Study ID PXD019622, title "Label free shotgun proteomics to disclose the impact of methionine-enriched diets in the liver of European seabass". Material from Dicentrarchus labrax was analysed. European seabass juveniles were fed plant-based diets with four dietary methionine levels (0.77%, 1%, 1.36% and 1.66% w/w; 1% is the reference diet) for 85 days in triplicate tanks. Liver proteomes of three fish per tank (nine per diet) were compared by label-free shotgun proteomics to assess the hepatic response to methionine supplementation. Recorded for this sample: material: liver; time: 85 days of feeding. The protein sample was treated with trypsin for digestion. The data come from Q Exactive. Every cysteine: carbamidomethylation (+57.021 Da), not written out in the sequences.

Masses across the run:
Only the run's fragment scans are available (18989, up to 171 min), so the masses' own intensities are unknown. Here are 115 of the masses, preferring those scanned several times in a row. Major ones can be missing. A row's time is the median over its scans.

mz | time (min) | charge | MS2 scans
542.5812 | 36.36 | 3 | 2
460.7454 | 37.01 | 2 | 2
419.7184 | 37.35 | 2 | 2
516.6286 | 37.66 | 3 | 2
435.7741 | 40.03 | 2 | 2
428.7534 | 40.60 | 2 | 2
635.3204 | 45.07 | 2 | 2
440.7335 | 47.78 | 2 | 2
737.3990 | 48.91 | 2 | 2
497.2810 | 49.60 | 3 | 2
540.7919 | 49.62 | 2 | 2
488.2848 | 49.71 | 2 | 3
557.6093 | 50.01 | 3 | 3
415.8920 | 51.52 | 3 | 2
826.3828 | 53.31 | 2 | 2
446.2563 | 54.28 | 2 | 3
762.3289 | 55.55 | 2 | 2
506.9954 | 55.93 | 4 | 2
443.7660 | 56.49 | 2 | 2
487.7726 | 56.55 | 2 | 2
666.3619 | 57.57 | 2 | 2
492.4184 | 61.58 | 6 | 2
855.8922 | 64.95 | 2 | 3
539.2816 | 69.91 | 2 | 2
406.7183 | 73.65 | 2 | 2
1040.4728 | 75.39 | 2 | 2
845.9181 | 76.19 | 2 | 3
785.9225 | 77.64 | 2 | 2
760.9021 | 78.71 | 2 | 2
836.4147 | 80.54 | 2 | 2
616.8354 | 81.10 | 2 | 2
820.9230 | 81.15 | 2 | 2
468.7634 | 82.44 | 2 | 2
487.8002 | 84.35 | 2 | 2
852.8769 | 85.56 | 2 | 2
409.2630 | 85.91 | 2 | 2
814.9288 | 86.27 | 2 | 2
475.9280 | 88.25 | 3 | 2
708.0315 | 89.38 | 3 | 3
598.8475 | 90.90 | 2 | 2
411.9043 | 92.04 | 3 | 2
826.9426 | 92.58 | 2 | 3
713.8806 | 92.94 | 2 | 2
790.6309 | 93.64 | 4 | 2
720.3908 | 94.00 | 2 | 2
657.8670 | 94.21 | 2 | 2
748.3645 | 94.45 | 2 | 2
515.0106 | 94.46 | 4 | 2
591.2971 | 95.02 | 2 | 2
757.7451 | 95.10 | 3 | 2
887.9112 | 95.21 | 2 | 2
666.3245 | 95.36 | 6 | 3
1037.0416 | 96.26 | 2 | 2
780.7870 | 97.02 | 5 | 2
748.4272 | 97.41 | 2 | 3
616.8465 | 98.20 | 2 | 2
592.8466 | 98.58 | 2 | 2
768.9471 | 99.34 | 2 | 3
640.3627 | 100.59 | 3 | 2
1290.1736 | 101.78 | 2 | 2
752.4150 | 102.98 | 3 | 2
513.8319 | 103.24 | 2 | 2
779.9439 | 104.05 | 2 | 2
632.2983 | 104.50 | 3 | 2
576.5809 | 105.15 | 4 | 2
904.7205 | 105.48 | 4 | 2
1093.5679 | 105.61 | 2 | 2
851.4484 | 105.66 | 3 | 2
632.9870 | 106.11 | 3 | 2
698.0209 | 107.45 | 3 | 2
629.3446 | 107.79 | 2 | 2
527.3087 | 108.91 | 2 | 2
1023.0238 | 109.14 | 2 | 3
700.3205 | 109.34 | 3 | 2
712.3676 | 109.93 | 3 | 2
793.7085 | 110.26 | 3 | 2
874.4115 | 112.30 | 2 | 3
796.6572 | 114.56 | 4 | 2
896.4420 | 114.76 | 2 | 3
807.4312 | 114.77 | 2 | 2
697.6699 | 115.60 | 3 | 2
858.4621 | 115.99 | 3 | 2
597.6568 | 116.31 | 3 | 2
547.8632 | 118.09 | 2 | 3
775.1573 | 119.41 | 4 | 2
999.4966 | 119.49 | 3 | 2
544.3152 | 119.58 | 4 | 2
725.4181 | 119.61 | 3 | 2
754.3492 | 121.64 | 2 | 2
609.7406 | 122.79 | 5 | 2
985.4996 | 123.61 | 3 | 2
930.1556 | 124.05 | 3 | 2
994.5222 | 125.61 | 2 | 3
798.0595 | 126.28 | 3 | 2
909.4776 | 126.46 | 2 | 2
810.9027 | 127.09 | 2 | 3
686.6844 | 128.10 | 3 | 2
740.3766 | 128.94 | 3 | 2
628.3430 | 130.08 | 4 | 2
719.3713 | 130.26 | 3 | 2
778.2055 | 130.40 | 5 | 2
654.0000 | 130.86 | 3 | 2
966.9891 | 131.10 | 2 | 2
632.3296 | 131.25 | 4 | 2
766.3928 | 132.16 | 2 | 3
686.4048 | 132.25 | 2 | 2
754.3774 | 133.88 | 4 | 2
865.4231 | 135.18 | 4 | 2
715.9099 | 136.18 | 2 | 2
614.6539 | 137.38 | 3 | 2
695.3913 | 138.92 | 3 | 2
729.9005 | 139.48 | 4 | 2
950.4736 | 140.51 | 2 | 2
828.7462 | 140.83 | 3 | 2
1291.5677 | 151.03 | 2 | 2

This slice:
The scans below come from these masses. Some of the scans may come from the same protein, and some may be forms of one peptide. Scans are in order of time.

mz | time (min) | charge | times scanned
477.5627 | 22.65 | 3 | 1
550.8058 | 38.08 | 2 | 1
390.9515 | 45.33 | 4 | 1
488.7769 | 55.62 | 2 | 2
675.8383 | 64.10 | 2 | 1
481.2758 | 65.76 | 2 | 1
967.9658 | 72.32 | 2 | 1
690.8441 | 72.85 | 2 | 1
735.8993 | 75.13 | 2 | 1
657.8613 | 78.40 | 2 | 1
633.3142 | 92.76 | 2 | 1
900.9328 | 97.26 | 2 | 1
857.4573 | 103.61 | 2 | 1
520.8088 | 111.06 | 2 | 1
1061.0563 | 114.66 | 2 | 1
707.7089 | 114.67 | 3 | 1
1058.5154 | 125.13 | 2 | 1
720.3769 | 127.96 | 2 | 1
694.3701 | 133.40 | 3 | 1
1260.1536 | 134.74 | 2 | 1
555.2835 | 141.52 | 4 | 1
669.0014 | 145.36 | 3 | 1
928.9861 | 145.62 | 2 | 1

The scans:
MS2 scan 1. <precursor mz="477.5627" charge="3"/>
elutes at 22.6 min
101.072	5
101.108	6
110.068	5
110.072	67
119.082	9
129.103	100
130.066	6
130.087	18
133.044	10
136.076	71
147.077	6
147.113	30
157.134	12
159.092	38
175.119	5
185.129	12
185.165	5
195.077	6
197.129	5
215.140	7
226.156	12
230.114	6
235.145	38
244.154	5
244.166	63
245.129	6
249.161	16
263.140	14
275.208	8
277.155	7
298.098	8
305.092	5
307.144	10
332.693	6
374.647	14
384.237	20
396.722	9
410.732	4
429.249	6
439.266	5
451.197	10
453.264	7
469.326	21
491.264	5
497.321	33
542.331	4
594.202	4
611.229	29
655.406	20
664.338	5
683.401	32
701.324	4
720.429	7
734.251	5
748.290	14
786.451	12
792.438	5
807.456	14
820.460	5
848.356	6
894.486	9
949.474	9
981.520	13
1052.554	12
Best candidate: RAVGIWHCGSCK - almost certain
Assignments:
| m/z | ion |
|---|---|
| 147.113 | y1 |
| 307.144 | y2 |
| 451.197 | y4 |
| 611.229 | y5 |
| 748.290 | y6 |
| 374.647 | y6^2+ |
| 384.237 | b4 |
| 497.321 | b5 |
| 249.161 | b5^2+ |
| 683.401 | b6 |
| 820.460 | b7 |
| 410.732 | b7^2+ |
| 129.103 | y1-18 |
| 130.087 | y1-17 |
| 594.202 | y5-17 |
| 469.326 | a5 |
| 655.406 | a6 |
| 305.092 | internal-CGS |
| 101.108 | imm(K) |
| 110.072 | imm(H) |
| 133.044 | imm(C(cam)) |
| 159.092 | imm(W) |

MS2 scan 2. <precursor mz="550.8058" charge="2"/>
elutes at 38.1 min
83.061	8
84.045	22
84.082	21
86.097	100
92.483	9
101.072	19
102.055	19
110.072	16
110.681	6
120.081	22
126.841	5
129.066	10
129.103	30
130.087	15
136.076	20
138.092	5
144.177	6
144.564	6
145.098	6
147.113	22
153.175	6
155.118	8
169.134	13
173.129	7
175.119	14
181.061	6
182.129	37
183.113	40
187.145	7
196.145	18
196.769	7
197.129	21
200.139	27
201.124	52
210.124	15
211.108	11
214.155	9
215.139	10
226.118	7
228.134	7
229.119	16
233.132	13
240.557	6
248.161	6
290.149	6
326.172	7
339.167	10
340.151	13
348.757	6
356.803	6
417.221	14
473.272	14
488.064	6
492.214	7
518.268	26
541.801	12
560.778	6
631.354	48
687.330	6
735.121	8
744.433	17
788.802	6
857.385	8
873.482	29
Best candidate: QVEILTNQR - almost certain
Assignments:
| m/z | ion |
|---|---|
| 175.119 | y1 |
| 417.221 | y3 |
| 518.268 | y4 |
| 631.354 | y5 |
| 744.433 | y6 |
| 873.482 | y7 |
| 228.134 | b2 |
| 210.124 | b2-18 |
| 211.108 | b2-17 |
| 339.167 | b3-18 |
| 340.151 | b3-17 |
| 101.072 | a1 |
| 200.139 | a2 |
| 541.801 | precursor-18^2+ |
| 84.045 | imm(E-18) |
| 86.097 | imm(L/I) |
| 102.055 | imm(E) |

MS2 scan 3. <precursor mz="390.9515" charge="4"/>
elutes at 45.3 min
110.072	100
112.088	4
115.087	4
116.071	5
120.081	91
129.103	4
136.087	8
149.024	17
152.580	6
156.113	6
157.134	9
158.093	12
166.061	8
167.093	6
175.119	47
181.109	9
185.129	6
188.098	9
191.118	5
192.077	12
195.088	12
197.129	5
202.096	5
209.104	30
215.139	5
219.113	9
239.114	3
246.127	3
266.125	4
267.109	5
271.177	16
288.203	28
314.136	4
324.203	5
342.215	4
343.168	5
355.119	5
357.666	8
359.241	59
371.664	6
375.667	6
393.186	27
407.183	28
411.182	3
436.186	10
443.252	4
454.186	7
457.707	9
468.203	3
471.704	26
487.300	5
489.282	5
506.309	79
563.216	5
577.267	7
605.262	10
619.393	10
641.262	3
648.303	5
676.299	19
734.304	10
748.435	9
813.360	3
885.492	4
Best candidate: AHGHCLHEIFALR - almost certain
Assignments:
| m/z | ion |
|---|---|
| 175.119 | y1 |
| 288.203 | y2 |
| 359.241 | y3 |
| 506.309 | y4 |
| 619.393 | y5 |
| 748.435 | y6 |
| 885.492 | y7 |
| 443.252 | y7^2+ |
| 209.104 | b2 |
| 266.125 | b3 |
| 202.096 | b4^2+ |
| 563.216 | b5 |
| 676.299 | b6 |
| 813.360 | b7 |
| 407.183 | b7^2+ |
| 471.704 | b8^2+ |
| 158.093 | y1-17 |
| 271.177 | y2-17 |
| 342.215 | y3-17 |
| 489.282 | y4-17 |
| 181.109 | a2 |
| 648.303 | a6 |
| 157.134 | internal-AL-28 |
| 167.093 | internal-HG-28 |
| 185.129 | internal-AL |
| 191.118 | internal-FA-28 |
| 195.088 | internal-HG |
| 219.113 | internal-FA |
| 239.114 | internal-HE-28 |
| 267.109 | internal-HE |
| 355.119 | internal-GHC |
| 411.182 | internal-HCL |
| 468.203 | internal-GHCL |
| 110.072 | imm(H) |
| 112.088 | imm(R-17) |
| 120.081 | imm(F) |

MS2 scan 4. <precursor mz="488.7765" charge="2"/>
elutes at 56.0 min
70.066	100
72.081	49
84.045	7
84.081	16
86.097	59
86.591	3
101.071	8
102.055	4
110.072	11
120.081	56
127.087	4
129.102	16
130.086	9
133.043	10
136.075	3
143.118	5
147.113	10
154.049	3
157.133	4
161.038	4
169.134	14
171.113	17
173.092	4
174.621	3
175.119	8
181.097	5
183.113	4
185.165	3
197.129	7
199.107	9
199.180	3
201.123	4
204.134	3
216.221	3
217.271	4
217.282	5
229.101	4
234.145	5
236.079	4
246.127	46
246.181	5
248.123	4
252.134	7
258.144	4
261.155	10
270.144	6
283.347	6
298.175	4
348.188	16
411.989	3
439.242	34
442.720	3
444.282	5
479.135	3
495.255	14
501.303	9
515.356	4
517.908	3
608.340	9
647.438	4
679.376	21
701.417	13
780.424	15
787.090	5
Best candidate: VPTALFSGGK - almost certain
Assignments:
| m/z | ion |
|---|---|
| 147.113 | y1 |
| 204.134 | y2 |
| 261.155 | y3 |
| 348.188 | y4 |
| 495.255 | y5 |
| 608.340 | y6 |
| 679.376 | y7 |
| 780.424 | y8 |
| 439.242 | y9^2+ |
| 197.129 | b2 |
| 298.175 | b3 |
| 129.102 | y1-18 |
| 130.086 | y1-17 |
| 169.134 | a2 |
| 171.113 | internal-PT-28 |
| 173.092 | internal-TA |
| 181.097 | internal-PT-18 |
| 199.107 | internal-PT |
| 252.134 | internal-PTA-18 |
| 270.144 | internal-PTA |
| 70.066 | imm(P) |
| 72.081 | imm(V) |
| 84.081 | imm(K-17) |
| 86.097 | imm(L/I) |
| 120.081 | imm(F) |

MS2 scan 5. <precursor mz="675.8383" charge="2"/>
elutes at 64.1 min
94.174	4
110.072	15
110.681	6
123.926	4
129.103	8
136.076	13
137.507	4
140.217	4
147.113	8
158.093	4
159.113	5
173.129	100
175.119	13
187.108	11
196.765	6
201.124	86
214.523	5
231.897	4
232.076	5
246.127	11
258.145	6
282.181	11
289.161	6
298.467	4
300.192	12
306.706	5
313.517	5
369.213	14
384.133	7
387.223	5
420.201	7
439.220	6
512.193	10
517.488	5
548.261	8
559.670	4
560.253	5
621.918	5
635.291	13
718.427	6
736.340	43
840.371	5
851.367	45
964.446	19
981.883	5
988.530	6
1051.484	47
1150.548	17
Best candidate: SIVSLDTSQMNR - almost certain
Assignments:
| m/z | ion |
|---|---|
| 175.119 | y1 |
| 289.161 | y2 |
| 420.201 | y3 |
| 548.261 | y4 |
| 635.291 | y5 |
| 736.340 | y6 |
| 851.367 | y7 |
| 964.446 | y8 |
| 1051.484 | y9 |
| 1150.548 | y10 |
| 201.124 | b2 |
| 300.192 | b3 |
| 387.223 | b4 |
| 158.093 | y1-17 |
| 282.181 | b3-18 |
| 369.213 | b4-18 |
| 173.129 | a2 |
| 159.113 | internal-VS-28 |
| 187.108 | internal-VS |

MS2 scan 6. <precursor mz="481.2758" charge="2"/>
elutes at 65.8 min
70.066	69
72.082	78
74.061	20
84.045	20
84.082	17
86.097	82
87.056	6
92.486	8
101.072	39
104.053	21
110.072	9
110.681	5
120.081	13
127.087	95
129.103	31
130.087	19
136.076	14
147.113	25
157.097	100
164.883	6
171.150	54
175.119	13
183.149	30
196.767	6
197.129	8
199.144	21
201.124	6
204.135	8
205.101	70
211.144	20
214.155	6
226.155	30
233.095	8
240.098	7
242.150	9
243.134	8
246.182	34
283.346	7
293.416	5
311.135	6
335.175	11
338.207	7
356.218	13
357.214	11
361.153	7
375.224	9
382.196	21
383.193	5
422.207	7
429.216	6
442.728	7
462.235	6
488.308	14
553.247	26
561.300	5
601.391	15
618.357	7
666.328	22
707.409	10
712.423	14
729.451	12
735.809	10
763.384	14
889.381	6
Best candidate: TMQLLEVK - highly likely
Assignments:
| m/z | ion |
|---|---|
| 147.113 | y1 |
| 246.182 | y2 |
| 375.224 | y3 |
| 488.308 | y4 |
| 601.391 | y5 |
| 729.451 | y6 |
| 233.095 | b2 |
| 361.153 | b3 |
| 129.103 | y1-18 |
| 130.087 | y1-17 |
| 357.214 | y3-18 |
| 712.423 | y6-17 |
| 74.061 | a1 |
| 205.101 | a2 |
| 338.207 | internal-LLE-18 |
| 356.218 | internal-LLE |
| 72.082 | imm(V) |
| 84.045 | imm(E-18) |
| 84.082 | imm(K-17) |
| 86.097 | imm(L/I) |
| 101.072 | imm(Q) |
| 104.053 | imm(M) |
Likely interfering peptide: VVPLMSMGK/2 at m/z 481.26, with b2 199.144, y2 204.135, y3 335.175, y4 422.207, y5 553.247, y6 666.328, y7 763.384

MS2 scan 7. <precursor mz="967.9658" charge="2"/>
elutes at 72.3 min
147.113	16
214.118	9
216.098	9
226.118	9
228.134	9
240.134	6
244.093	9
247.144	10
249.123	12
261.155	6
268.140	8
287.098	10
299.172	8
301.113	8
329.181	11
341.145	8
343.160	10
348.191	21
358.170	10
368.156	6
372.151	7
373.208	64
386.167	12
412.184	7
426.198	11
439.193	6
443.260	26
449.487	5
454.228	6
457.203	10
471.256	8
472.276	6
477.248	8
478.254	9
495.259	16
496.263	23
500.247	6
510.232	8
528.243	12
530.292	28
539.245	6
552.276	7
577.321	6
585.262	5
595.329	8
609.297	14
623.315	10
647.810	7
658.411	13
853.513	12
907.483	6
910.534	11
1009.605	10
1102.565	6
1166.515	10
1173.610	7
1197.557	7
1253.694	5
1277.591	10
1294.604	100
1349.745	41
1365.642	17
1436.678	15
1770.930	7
Best candidate: IGGDGVAAPPTNEFGYGGQK - highly likely
Assignments:
| m/z | ion |
|---|---|
| 147.113 | y1 |
| 552.276 | y5 |
| 609.297 | y6 |
| 1197.557 | y11 |
| 1294.604 | y12 |
| 647.810 | y12^2+ |
| 1365.642 | y13 |
| 1436.678 | y14 |
| 228.134 | b3 |
| 343.160 | b4 |
| 623.315 | b8-18 |
| 240.134 | internal-AAP |
| 287.098 | internal-GGDG |
| 299.172 | internal-GVAA |
| 539.245 | internal-PPTNE |

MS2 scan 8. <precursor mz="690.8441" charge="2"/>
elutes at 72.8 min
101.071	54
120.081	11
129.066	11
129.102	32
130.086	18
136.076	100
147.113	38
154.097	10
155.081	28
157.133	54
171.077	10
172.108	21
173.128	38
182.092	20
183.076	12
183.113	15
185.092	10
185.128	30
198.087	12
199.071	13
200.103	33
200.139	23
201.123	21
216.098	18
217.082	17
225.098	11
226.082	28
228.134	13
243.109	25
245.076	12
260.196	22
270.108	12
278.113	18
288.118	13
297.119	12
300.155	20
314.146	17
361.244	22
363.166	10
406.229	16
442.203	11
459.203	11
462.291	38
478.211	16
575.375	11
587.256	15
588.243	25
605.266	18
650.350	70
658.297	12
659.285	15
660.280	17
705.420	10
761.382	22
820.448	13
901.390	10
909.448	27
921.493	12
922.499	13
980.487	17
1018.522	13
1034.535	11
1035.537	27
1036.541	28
Best candidate: ALDTAMQPFTSAK - almost certain
Assignments:
| m/z | ion |
|---|---|
| 147.113 | y1 |
| 406.229 | y4 |
| 650.350 | y6 |
| 909.448 | y8 |
| 980.487 | y9 |
| 185.128 | b2 |
| 300.155 | b3 |
| 129.102 | y1-18 |
| 130.086 | y1-17 |
| 200.139 | y2-18 |
| 201.123 | y2-17 |
| 761.382 | y7-17 |
| 157.133 | a2 |
| 270.108 | internal-DTA-18 |
| 288.118 | internal-DTA |
| 101.071 | imm(Q) |
| 120.081 | imm(F) |

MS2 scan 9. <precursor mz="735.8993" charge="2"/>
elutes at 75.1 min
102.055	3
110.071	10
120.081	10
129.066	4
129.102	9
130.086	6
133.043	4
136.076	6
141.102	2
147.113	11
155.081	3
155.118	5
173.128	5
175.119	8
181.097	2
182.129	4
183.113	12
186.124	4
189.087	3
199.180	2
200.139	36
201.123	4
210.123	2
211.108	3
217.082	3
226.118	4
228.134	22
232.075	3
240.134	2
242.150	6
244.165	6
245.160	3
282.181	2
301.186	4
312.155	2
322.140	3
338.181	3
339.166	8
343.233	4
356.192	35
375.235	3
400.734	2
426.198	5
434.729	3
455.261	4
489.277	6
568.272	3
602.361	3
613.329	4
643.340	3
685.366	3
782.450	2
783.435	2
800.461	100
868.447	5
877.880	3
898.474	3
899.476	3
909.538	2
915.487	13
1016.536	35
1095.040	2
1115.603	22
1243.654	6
Best candidate: NLQVTDPTINSLR - almost certain
Assignments:
| m/z | ion |
|---|---|
| 175.119 | y1 |
| 375.235 | y3 |
| 489.277 | y4 |
| 602.361 | y5 |
| 800.461 | y7 |
| 400.734 | y7^2+ |
| 915.487 | y8 |
| 1016.536 | y9 |
| 1115.603 | y10 |
| 1243.654 | y11 |
| 228.134 | b2 |
| 356.192 | b3 |
| 455.261 | b4 |
| 782.450 | y7-18 |
| 783.435 | y7-17 |
| 613.329 | y11-18^2+ |
| 210.123 | b2-18 |
| 211.108 | b2-17 |
| 338.181 | b3-18 |
| 339.166 | b3-17 |
| 200.139 | a2 |
| 173.128 | internal-VT-28 |
| 183.113 | internal-VT-18 |
| 189.087 | internal-TD-28 |
| 201.123 | internal-VT |
| 217.082 | internal-TD |
| 242.150 | internal-LQ |

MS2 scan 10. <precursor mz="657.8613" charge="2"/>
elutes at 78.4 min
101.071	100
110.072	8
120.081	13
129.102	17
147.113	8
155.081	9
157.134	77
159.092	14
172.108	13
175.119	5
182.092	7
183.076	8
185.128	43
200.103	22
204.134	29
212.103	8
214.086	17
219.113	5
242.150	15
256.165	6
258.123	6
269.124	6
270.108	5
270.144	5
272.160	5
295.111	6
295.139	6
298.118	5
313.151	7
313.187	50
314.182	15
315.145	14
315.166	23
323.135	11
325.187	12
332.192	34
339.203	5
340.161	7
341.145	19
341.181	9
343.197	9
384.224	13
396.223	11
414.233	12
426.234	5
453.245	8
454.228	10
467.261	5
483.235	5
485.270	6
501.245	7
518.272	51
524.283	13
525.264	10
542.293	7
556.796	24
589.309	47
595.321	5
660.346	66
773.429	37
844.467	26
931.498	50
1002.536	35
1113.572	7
Best candidate: ALQASALAAWQGK - highly likely; else QALQTIEEARR - less likely
Different peptides fit this precursor.
Assignments (top candidate):
| m/z | ion |
|---|---|
| 147.113 | y1 |
| 204.134 | y2 |
| 332.192 | y3 |
| 518.272 | y4 |
| 589.309 | y5 |
| 660.346 | y6 |
| 773.429 | y7 |
| 844.467 | y8 |
| 931.498 | y9 |
| 1002.536 | y10 |
| 185.128 | b2 |
| 313.187 | b3 |
| 384.224 | b4 |
| 542.293 | b6 |
| 129.102 | y1-18 |
| 314.182 | y3-18 |
| 315.166 | y3-17 |
| 501.245 | y4-17 |
| 1113.572 | y11-17 |
| 556.796 | y11-18^2+ |
| 453.245 | b5-18 |
| 454.228 | b5-17 |
| 524.283 | b6-18 |
| 525.264 | b6-17 |
| 157.134 | a2 |
| 172.108 | internal-QA-28 |
| 200.103 | internal-QA |
| 242.150 | internal-LQ |
| 256.165 | internal-ALA |
| 258.123 | internal-AW |
| 272.160 | internal-SAL |
| 315.145 | internal-WQ |
| 343.197 | internal-ASAL |
| 101.071 | imm(Q) |
| 159.092 | imm(W) |

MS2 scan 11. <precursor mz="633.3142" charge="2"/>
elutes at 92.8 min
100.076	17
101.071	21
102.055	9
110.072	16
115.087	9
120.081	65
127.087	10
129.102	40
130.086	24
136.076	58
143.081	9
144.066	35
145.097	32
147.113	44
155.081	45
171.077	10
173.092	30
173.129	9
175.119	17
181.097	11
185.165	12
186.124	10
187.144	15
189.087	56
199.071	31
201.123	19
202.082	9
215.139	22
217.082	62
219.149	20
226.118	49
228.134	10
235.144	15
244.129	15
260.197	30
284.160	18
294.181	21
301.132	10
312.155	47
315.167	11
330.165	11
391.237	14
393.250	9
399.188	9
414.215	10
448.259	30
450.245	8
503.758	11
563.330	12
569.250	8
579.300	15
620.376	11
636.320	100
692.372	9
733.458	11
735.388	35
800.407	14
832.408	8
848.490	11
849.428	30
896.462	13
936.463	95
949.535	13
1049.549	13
Best candidate: DTISNVGMGMLK - almost certain
Assignments:
| m/z | ion |
|---|---|
| 147.113 | y1 |
| 260.197 | y2 |
| 391.237 | y3 |
| 448.259 | y4 |
| 579.300 | y5 |
| 636.320 | y6 |
| 735.388 | y7 |
| 849.428 | y8 |
| 936.463 | y9 |
| 1049.549 | y10 |
| 217.082 | b2 |
| 330.165 | b3 |
| 129.102 | y1-18 |
| 130.086 | y1-17 |
| 832.408 | y8-17 |
| 199.071 | b2-18 |
| 312.155 | b3-18 |
| 399.188 | b4-18 |
| 189.087 | a2 |
| 173.129 | internal-IS-28 |
| 187.144 | internal-TI-28 |
| 201.123 | internal-IS |
| 202.082 | internal-SN |
| 215.139 | internal-TI |
Likely interfering peptide: ATAATDLNLVFK/2 at m/z 632.35, with b2 173.092, b3 244.129, y2 294.181, b4 315.167, y3 393.250, y5 620.376, y6 733.458, y7 848.490, y8 949.535

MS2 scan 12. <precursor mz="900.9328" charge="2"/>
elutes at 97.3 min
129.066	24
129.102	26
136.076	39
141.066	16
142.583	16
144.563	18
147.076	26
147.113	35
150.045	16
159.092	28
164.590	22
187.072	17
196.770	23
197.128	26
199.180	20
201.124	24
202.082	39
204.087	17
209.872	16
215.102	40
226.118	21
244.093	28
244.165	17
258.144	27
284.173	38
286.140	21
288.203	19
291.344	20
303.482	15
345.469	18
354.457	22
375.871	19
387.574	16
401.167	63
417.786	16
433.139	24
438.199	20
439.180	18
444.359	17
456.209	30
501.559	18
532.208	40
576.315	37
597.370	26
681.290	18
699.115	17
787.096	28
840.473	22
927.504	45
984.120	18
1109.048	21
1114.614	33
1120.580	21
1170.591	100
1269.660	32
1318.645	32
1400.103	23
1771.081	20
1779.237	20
Best candidate: ADVDMVDQSGWSLLHK - almost certain
Assignments:
| m/z | ion |
|---|---|
| 147.113 | y1 |
| 284.173 | y2 |
| 597.370 | y5 |
| 840.473 | y7 |
| 927.504 | y8 |
| 1170.591 | y10 |
| 1269.660 | y11 |
| 187.072 | b2 |
| 286.140 | b3 |
| 401.167 | b4 |
| 532.208 | b5 |
| 129.102 | y1-18 |
| 258.144 | a3 |
| 159.092 | imm(W) |

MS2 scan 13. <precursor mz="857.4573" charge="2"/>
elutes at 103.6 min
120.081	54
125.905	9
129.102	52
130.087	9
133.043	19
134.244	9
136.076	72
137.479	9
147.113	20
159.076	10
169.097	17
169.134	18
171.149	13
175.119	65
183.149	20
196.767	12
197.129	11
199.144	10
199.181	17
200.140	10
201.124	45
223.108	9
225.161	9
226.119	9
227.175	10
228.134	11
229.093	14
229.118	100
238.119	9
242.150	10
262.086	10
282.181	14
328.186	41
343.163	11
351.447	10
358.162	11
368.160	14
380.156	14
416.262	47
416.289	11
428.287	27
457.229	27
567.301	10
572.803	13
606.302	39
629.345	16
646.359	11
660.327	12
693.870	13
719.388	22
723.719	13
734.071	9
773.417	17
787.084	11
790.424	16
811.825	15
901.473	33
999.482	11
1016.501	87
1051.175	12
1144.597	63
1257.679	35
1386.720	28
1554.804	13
Best candidate: DLVELKDQLEDIQR - almost certain
Assignments:
| m/z | ion |
|---|---|
| 175.119 | y1 |
| 416.262 | y3 |
| 660.327 | y5 |
| 773.417 | y6 |
| 901.473 | y7 |
| 1016.501 | y8 |
| 1144.597 | y9 |
| 572.803 | y9^2+ |
| 1257.679 | y10 |
| 629.345 | y10^2+ |
| 1386.720 | y11 |
| 693.870 | y11^2+ |
| 229.118 | b2 |
| 328.186 | b3 |
| 457.229 | b4 |
| 999.482 | y8-17 |
| 201.124 | a2 |
| 242.150 | internal-QL |
| 358.162 | internal-LED |

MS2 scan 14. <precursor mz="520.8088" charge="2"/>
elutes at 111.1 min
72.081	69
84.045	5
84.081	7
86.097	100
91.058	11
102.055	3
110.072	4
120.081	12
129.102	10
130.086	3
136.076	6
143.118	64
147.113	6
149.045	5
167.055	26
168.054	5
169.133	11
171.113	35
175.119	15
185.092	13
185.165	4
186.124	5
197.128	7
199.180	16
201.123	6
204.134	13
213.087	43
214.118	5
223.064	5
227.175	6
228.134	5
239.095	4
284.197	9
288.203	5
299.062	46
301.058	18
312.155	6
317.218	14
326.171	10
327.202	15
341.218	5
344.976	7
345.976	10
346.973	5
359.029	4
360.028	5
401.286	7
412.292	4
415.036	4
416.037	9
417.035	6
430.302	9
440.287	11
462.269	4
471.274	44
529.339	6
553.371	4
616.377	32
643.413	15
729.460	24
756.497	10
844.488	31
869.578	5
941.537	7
Best candidate: VPDLSQLLR - almost certain
Assignments:
| m/z | ion |
|---|---|
| 175.119 | y1 |
| 288.203 | y2 |
| 401.286 | y3 |
| 616.377 | y5 |
| 729.460 | y6 |
| 844.488 | y7 |
| 941.537 | y8 |
| 471.274 | y8^2+ |
| 197.128 | b2 |
| 312.155 | b3 |
| 462.269 | y8-18^2+ |
| 169.133 | a2 |
| 326.171 | internal-PDL |
| 72.081 | imm(V) |
| 84.045 | imm(Q-17) |
| 86.097 | imm(L/I) |
Likely interfering peptide: AVLLNVLIGK/2 at m/z 520.35, with y1 147.113, b2 171.113, y2 204.134, b3 284.197, y3 317.218, y4 430.302, y6 643.413, y7 756.497, y8 869.578

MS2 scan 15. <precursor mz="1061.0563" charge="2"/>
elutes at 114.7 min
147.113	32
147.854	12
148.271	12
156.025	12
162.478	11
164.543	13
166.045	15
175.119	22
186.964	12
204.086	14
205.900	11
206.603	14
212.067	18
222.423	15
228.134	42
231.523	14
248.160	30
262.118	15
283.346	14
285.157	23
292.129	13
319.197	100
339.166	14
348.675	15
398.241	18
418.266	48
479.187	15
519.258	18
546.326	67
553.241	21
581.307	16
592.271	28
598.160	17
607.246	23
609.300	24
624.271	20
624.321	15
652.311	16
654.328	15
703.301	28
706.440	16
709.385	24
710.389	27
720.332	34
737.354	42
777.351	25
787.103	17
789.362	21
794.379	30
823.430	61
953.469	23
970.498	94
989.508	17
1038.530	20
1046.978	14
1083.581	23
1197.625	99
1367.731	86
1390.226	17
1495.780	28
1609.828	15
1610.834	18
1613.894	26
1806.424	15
Best candidate: LGINNNQGINIFNYQVATK - almost certain
Assignments:
| m/z | ion |
|---|---|
| 147.113 | y1 |
| 248.160 | y2 |
| 319.197 | y3 |
| 418.266 | y4 |
| 546.326 | y5 |
| 709.385 | y6 |
| 823.430 | y7 |
| 970.498 | y8 |
| 1083.581 | y9 |
| 1197.625 | y10 |
| 1367.731 | y12 |
| 1495.780 | y13 |
| 1609.828 | y14 |
| 398.241 | b4 |
| 1038.530 | b10 |
| 953.469 | y8-17 |
| 609.300 | b6-17 |
| 737.354 | b7-17 |
| 794.379 | b8-17 |
| 228.134 | internal-IN |
| 262.118 | internal-FN |
| 285.157 | internal-GIN |
| 292.129 | internal-YQ |
| 553.241 | internal-FNYQ |
| 1610.834 | y14 iso1 |

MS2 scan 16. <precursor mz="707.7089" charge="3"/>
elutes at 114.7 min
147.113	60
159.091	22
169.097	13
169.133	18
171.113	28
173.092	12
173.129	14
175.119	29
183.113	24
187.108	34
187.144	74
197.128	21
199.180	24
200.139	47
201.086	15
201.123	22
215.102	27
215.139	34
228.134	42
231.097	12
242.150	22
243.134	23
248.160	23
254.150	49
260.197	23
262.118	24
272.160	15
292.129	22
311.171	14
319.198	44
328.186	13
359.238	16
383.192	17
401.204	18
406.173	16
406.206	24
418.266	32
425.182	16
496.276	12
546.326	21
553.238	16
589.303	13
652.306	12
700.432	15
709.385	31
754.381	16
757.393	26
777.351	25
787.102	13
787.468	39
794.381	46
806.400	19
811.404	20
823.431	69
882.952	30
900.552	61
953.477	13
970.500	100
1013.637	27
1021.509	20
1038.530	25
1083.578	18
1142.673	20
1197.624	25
The same neutral mass as scan 15, at another charge and at about the same time. Recurring here: scan 15's y3, y4, y5, y6, y7, y8, y9 and y10.
Best candidate: LGINNNQGINIFNYQVATK - almost certain
Assignments:
| m/z | ion |
|---|---|
| 147.113 | y1 |
| 248.160 | y2 |
| 319.198 | y3 |
| 418.266 | y4 |
| 546.326 | y5 |
| 709.385 | y6 |
| 823.431 | y7 |
| 970.500 | y8 |
| 1083.578 | y9 |
| 1197.624 | y10 |
| 171.113 | b2 |
| 754.381 | b7 |
| 811.404 | b8 |
| 1038.530 | b10 |
| 201.123 | y4-17^2+ |
| 806.400 | y7-17 |
| 953.477 | y8-17 |
| 794.381 | b8-17 |
| 1021.509 | b10-17 |
| 254.150 | internal-VAT-18 |
| 272.160 | internal-VAT |
| 406.173 | internal-NYQ |
| 425.182 | internal-FNY |
| 553.238 | internal-FNYQ |

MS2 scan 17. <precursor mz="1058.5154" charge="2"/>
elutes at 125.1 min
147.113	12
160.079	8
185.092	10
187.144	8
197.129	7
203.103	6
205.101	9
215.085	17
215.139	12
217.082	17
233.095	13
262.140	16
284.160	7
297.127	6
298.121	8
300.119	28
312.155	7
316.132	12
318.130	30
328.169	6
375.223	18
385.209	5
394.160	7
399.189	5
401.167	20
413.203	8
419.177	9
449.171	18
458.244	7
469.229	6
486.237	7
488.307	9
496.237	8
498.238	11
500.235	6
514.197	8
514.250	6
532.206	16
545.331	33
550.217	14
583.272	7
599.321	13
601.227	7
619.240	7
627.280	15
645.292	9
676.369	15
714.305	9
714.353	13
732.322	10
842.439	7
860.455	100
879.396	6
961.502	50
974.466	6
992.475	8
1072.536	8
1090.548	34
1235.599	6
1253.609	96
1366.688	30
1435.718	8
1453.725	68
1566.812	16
Best candidate: MTTDTLSIYETPSMGLLDK - almost certain
Assignments:
| m/z | ion |
|---|---|
| 147.113 | y1 |
| 262.140 | y2 |
| 375.223 | y3 |
| 488.307 | y4 |
| 545.331 | y5 |
| 676.369 | y6 |
| 860.455 | y8 |
| 961.502 | y9 |
| 1090.548 | y10 |
| 1253.609 | y11 |
| 1366.688 | y12 |
| 1453.725 | y13 |
| 1566.812 | y14 |
| 233.095 | b2 |
| 449.171 | b4 |
| 550.217 | b5 |
| 842.439 | y8-18 |
| 1072.536 | y10-18 |
| 1235.599 | y11-18 |
| 1435.718 | y13-18 |
| 215.085 | b2-18 |
| 316.132 | b3-18 |
| 532.206 | b5-18 |
| 645.292 | b6-18 |
| 732.322 | b7-18 |
| 205.101 | a2 |
| 185.092 | internal-PS |
| 187.144 | internal-TL-28 |
| 197.129 | internal-TL-18 |
| 203.103 | internal-TT |
| 215.139 | internal-TL |
| 217.082 | internal-TD |
| 300.119 | internal-TTD-18 |
| 318.130 | internal-TTD |
| 394.160 | internal-YET |
| 419.177 | internal-TTDT |
| 486.237 | internal-PSMGL |
| 599.321 | internal-PSMGLL |

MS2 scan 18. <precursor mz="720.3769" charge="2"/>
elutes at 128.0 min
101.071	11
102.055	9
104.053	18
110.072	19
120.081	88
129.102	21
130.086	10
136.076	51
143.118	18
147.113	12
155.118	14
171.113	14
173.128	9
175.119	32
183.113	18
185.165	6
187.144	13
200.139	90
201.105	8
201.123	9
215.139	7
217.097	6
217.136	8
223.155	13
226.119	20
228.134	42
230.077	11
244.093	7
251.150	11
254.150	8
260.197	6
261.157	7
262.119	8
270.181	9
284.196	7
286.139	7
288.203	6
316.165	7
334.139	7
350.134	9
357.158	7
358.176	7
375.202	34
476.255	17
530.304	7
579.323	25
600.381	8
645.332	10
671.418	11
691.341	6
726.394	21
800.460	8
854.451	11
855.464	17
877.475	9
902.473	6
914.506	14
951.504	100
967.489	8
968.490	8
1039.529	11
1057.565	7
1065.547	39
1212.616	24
Best candidate: NLFNPQFGSIFR - almost certain
Assignments:
| m/z | ion |
|---|---|
| 175.119 | y1 |
| 579.323 | y5 |
| 726.394 | y6 |
| 854.451 | y7 |
| 951.504 | y8 |
| 476.255 | y8^2+ |
| 1065.547 | y9 |
| 1212.616 | y10 |
| 228.134 | b2 |
| 375.202 | b3 |
| 358.176 | b3-17 |
| 200.139 | a2 |
| 173.128 | internal-SI-28 |
| 183.113 | internal-SI-18 |
| 201.123 | internal-SI |
| 226.119 | internal-PQ |
| 261.157 | internal-LF |
| 262.119 | internal-FN |
| 101.071 | imm(Q) |
| 120.081 | imm(F) |

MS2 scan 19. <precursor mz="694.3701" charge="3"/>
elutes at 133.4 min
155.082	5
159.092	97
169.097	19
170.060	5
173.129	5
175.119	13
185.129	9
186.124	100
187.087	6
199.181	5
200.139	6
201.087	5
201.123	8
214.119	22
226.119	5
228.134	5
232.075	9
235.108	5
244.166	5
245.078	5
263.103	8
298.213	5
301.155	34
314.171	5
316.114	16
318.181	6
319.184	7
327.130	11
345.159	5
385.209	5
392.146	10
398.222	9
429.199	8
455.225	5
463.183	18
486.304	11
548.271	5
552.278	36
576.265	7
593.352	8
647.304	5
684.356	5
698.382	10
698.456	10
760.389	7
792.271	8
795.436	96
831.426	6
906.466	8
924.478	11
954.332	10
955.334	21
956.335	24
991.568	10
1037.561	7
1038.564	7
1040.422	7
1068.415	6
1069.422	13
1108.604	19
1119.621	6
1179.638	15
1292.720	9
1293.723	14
Best candidate: NVFDEAILAALEPPDNKPK - almost certain
Assignments:
| m/z | ion |
|---|---|
| 244.166 | y2 |
| 486.304 | y4 |
| 698.382 | y6 |
| 795.436 | y7 |
| 398.222 | y7^2+ |
| 924.478 | y8 |
| 1037.561 | y9 |
| 1108.604 | y10 |
| 1179.638 | y11 |
| 1292.720 | y12 |
| 214.119 | b2 |
| 906.466 | y8-18 |
| 186.124 | a2 |
| 298.213 | internal-AIL |
| 314.171 | internal-EAI |
| 316.114 | internal-DEA |
| 327.130 | internal-PDN |
| 385.209 | internal-AALE |
| 392.146 | internal-FDE |
| 429.199 | internal-DEAI |
| 455.225 | internal-PDNK |
| 463.183 | internal-FDEA |
| 552.278 | internal-PPDNK |
| 1038.564 | y9 iso1 |
| 1293.723 | y12 iso1 |

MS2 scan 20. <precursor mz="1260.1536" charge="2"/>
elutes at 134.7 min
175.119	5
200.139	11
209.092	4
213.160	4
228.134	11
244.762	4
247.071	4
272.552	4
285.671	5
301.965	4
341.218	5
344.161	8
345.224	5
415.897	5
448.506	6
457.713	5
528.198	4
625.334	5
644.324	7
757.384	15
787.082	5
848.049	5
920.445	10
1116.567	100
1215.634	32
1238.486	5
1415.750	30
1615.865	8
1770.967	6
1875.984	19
Best candidate: NLLSDTPYTVTVVPVYPEGEGLR - almost certain
Assignments:
| m/z | ion |
|---|---|
| 175.119 | y1 |
| 345.224 | y3 |
| 757.384 | y7 |
| 920.445 | y8 |
| 1116.567 | y10 |
| 1215.634 | y11 |
| 1415.750 | y13 |
| 1615.865 | y15 |
| 1875.984 | y17 |
| 228.134 | b2 |
| 341.218 | b3 |
| 644.324 | b6 |
| 200.139 | a2 |

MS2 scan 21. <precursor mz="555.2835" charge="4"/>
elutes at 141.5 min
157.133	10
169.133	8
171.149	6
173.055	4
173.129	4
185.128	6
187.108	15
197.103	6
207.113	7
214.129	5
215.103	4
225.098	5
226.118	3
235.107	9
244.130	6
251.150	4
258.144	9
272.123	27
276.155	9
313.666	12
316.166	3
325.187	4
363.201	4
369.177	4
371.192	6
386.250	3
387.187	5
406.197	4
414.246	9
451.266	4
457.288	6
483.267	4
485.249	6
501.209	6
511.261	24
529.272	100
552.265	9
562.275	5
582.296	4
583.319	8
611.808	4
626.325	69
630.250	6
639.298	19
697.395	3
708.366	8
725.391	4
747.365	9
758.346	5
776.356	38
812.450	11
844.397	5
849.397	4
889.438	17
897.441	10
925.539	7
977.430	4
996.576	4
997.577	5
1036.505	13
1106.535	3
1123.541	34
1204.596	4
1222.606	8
Best candidate: GRVTDPVGDVVSFIHSFEEK - almost certain
Assignments:
| m/z | ion |
|---|---|
| 276.155 | y2 |
| 552.265 | y4 |
| 639.298 | y5 |
| 776.356 | y6 |
| 889.438 | y7 |
| 1036.505 | y8 |
| 1123.541 | y9 |
| 562.275 | y9^2+ |
| 1222.606 | y10 |
| 611.808 | y10^2+ |
| 747.365 | y13^2+ |
| 214.129 | b2 |
| 414.246 | b4 |
| 529.272 | b5 |
| 626.325 | b6 |
| 313.666 | b6^2+ |
| 725.391 | b7 |
| 363.201 | b7^2+ |
| 897.441 | b9 |
| 258.144 | y2-18 |
| 387.187 | y3-18 |
| 758.346 | y6-18 |
| 1204.596 | y10-18 |
| 197.103 | b2-17 |
| 511.261 | b5-18 |
| 708.366 | b7-17 |
| 386.250 | a4 |
| 697.395 | a7 |
| 173.055 | internal-GD |
| 187.108 | internal-VS |
| 207.113 | internal-SF-28 |
| 215.103 | internal-DV |
| 225.098 | internal-HS |
| 235.107 | internal-SF |
| 251.150 | internal-IH |
| 272.123 | internal-VGD |
| 369.177 | internal-DPVG |
| 371.192 | internal-VGDV |
| 485.249 | internal-SFIH |
| 501.209 | internal-HSFE |

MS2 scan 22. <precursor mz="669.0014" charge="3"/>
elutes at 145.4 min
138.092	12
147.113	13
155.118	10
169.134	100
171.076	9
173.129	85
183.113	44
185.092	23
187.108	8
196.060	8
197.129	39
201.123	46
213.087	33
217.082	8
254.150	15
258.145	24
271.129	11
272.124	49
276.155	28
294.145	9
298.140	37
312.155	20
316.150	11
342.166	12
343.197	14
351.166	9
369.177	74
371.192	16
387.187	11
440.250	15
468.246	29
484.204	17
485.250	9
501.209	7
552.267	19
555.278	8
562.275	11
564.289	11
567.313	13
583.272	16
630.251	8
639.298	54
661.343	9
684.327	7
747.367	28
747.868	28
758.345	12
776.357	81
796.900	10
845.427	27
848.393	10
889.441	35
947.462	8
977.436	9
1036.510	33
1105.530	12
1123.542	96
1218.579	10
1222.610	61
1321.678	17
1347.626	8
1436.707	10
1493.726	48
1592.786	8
Compared with scan 21, the neutral mass is about 213.12 Da lighter. Shared peaks include scan 21's y5, y6, y7, y8, y9, y9^2+, y10 and y13^2+. Moved by the same mass: that scan's b4 to 201.123 (b2 here), b5 to 316.150 (b3 here).
Best candidate: VTDPVGDVVSFIHSFEEK - almost certain
Assignments:
| m/z | ion |
|---|---|
| 147.113 | y1 |
| 276.155 | y2 |
| 552.267 | y4 |
| 639.298 | y5 |
| 776.357 | y6 |
| 889.441 | y7 |
| 1036.510 | y8 |
| 1123.542 | y9 |
| 562.275 | y9^2+ |
| 1222.610 | y10 |
| 1321.678 | y11 |
| 661.343 | y11^2+ |
| 1436.707 | y12 |
| 1493.726 | y13 |
| 747.367 | y13^2+ |
| 1592.786 | y14 |
| 796.900 | y14^2+ |
| 845.427 | y15^2+ |
| 201.123 | b2 |
| 316.150 | b3 |
| 258.145 | y2-18 |
| 387.187 | y3-18 |
| 758.345 | y6-18 |
| 1105.530 | y9-18 |
| 183.113 | b2-18 |
| 298.140 | b3-18 |
| 173.129 | a2 |
| 169.134 | internal-PV-28 |
| 185.092 | internal-DP-28 |
| 187.108 | internal-VS |
| 197.129 | internal-PV |
| 213.087 | internal-DP |
| 217.082 | internal-TD |
| 254.150 | internal-PVG |
| 272.124 | internal-VGD |
| 312.155 | internal-DPV |
| 369.177 | internal-DPVG |
| 371.192 | internal-VGDV |
| 468.246 | internal-PVGDV |
| 485.250 | internal-SFIH |
| 501.209 | internal-HSFE |
| 567.313 | internal-PVGDVV |
| 747.868 | y13^2+ iso1 |

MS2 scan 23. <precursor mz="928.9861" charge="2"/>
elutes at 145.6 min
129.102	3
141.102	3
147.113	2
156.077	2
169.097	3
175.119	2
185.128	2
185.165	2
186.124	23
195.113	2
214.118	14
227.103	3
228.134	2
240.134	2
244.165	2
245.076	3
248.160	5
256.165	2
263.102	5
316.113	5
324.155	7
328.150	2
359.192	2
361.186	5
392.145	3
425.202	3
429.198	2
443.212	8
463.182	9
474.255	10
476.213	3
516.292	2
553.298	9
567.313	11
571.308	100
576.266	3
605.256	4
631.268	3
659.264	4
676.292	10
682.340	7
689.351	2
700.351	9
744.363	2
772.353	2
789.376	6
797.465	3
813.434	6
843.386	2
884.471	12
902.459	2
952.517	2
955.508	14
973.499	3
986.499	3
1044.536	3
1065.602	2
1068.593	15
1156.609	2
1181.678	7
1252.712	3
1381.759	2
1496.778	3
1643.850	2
Best candidate: NVFDEAILAALEPPETK - almost certain
Assignments:
| m/z | ion |
|---|---|
| 147.113 | y1 |
| 248.160 | y2 |
| 474.255 | y4 |
| 571.308 | y5 |
| 700.351 | y6 |
| 813.434 | y7 |
| 884.471 | y8 |
| 955.508 | y9 |
| 1068.593 | y10 |
| 1181.678 | y11 |
| 1252.712 | y12 |
| 1381.759 | y13 |
| 1496.778 | y14 |
| 1643.850 | y15 |
| 214.118 | b2 |
| 361.186 | b3 |
| 476.213 | b4 |
| 605.256 | b5 |
| 676.292 | b6 |
| 789.376 | b7 |
| 902.459 | b8 |
| 973.499 | b9 |
| 1044.536 | b10 |
| 129.102 | y1-18 |
| 359.192 | y3-18 |
| 553.298 | y5-18 |
| 682.340 | y6-18 |
| 659.264 | b6-17 |
| 772.353 | b7-17 |
| 186.124 | a2 |
| 185.128 | internal-AI |
| 195.113 | internal-PP |
| 227.103 | internal-EP |
| 245.076 | internal-DE |
| 256.165 | internal-LAA |
| 263.102 | internal-FD |
| 316.113 | internal-DEA |
| 324.155 | internal-EPP |
| 328.150 | internal-PET |
| 392.145 | internal-FDE |
| 425.202 | internal-PPET |
| 429.198 | internal-DEAI |
| 463.182 | internal-FDEA |

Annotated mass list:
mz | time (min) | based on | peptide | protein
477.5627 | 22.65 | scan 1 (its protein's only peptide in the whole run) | RAVGIWHCGSCK | Zgc:171772 (A0A8C4IFM3) (rests on one peptide)
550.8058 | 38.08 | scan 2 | QVEILTNQR | desmb
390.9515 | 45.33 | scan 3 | AHGHCLHEIFALR | agps
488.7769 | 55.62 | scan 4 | VPTALFSGGK | lipf
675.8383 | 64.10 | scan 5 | SIVSLDTSQMNR | agps
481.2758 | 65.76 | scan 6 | TMQLLEVK | farsb
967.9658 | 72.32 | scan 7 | IGGDGVAAPPTNEFGYGGQK | Far upstream element (FUSE) binding protein 1 (A0A8C4IWY9)
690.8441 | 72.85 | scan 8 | ALDTAMQPFTSAK | mecr
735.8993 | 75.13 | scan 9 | NLQVTDPTINSLR | COL12A1
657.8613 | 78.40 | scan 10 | ALQASALAAWQGK | aldob
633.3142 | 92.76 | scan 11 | DTISNVGMGMLK | agps
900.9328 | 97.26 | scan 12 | ADVDMVDQSGWSLLHK | ankfy1
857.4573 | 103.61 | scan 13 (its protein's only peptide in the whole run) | DLVELKDQLEDIQR | Uncharacterized protein (A0A8C4DXN2) (rests on one peptide)
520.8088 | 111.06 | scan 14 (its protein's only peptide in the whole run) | VPDLSQLLR | SOWAHA-C winged helix-turn-helix domain-containing protein (A0A8C4GV82) (rests on one peptide)
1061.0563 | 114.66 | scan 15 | LGINNNQGINIFNYQVATK | ankfy1
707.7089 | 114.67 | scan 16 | LGINNNQGINIFNYQVATK | ankfy1
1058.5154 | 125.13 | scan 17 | MTTDTLSIYETPSMGLLDK | EIF3B
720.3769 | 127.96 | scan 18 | NLFNPQFGSIFR | nt5dc2
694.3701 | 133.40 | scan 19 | NVFDEAILAALEPPDNKPK | Uncharacterized protein (A0A8P4KG85)
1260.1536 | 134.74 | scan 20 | NLLSDTPYTVTVVPVYPEGEGLR | COL12A1
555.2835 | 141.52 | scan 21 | GRVTDPVGDVVSFIHSFEEK | faf2
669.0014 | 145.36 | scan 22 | VTDPVGDVVSFIHSFEEK | faf2
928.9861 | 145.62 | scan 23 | NVFDEAILAALEPPETK | a variant or close relative of Uncharacterized protein (A0A8P4KG85)

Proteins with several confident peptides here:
- Scans 3, 5 and 11: 3 peptides of Alkylglycerone-phosphate synthase (agps, A0A8P4K9Y8). These scans cover residues 162-174, 230-241 and 605-616 of its 634 residues.
- Scans 9 and 20: 2 peptides of Collagen alpha-1(XII) chain (COL12A1, A0A8C4ID54). These scans cover residues 2207-2219 and 2350-2372 of its 3517 residues.
- Scans 12, 15 and 16: 2 peptides of Ankyrin repeat and FYVE domain containing 1 (ankfy1, A0A8C4E7S8). These scans cover residues 283-298 and 1065-1083 of its 1164 residues.
- Scans 19 and 23: 2 peptides of Uncharacterized protein (LOC127357441, A0A8P4KG85) or of its close relatives.
- Scans 21 and 22: 2 peptides of FAS-associated factor 2 (faf2, A0A8C4HVV3). These scans cover residues 127-146 of its 445 residues.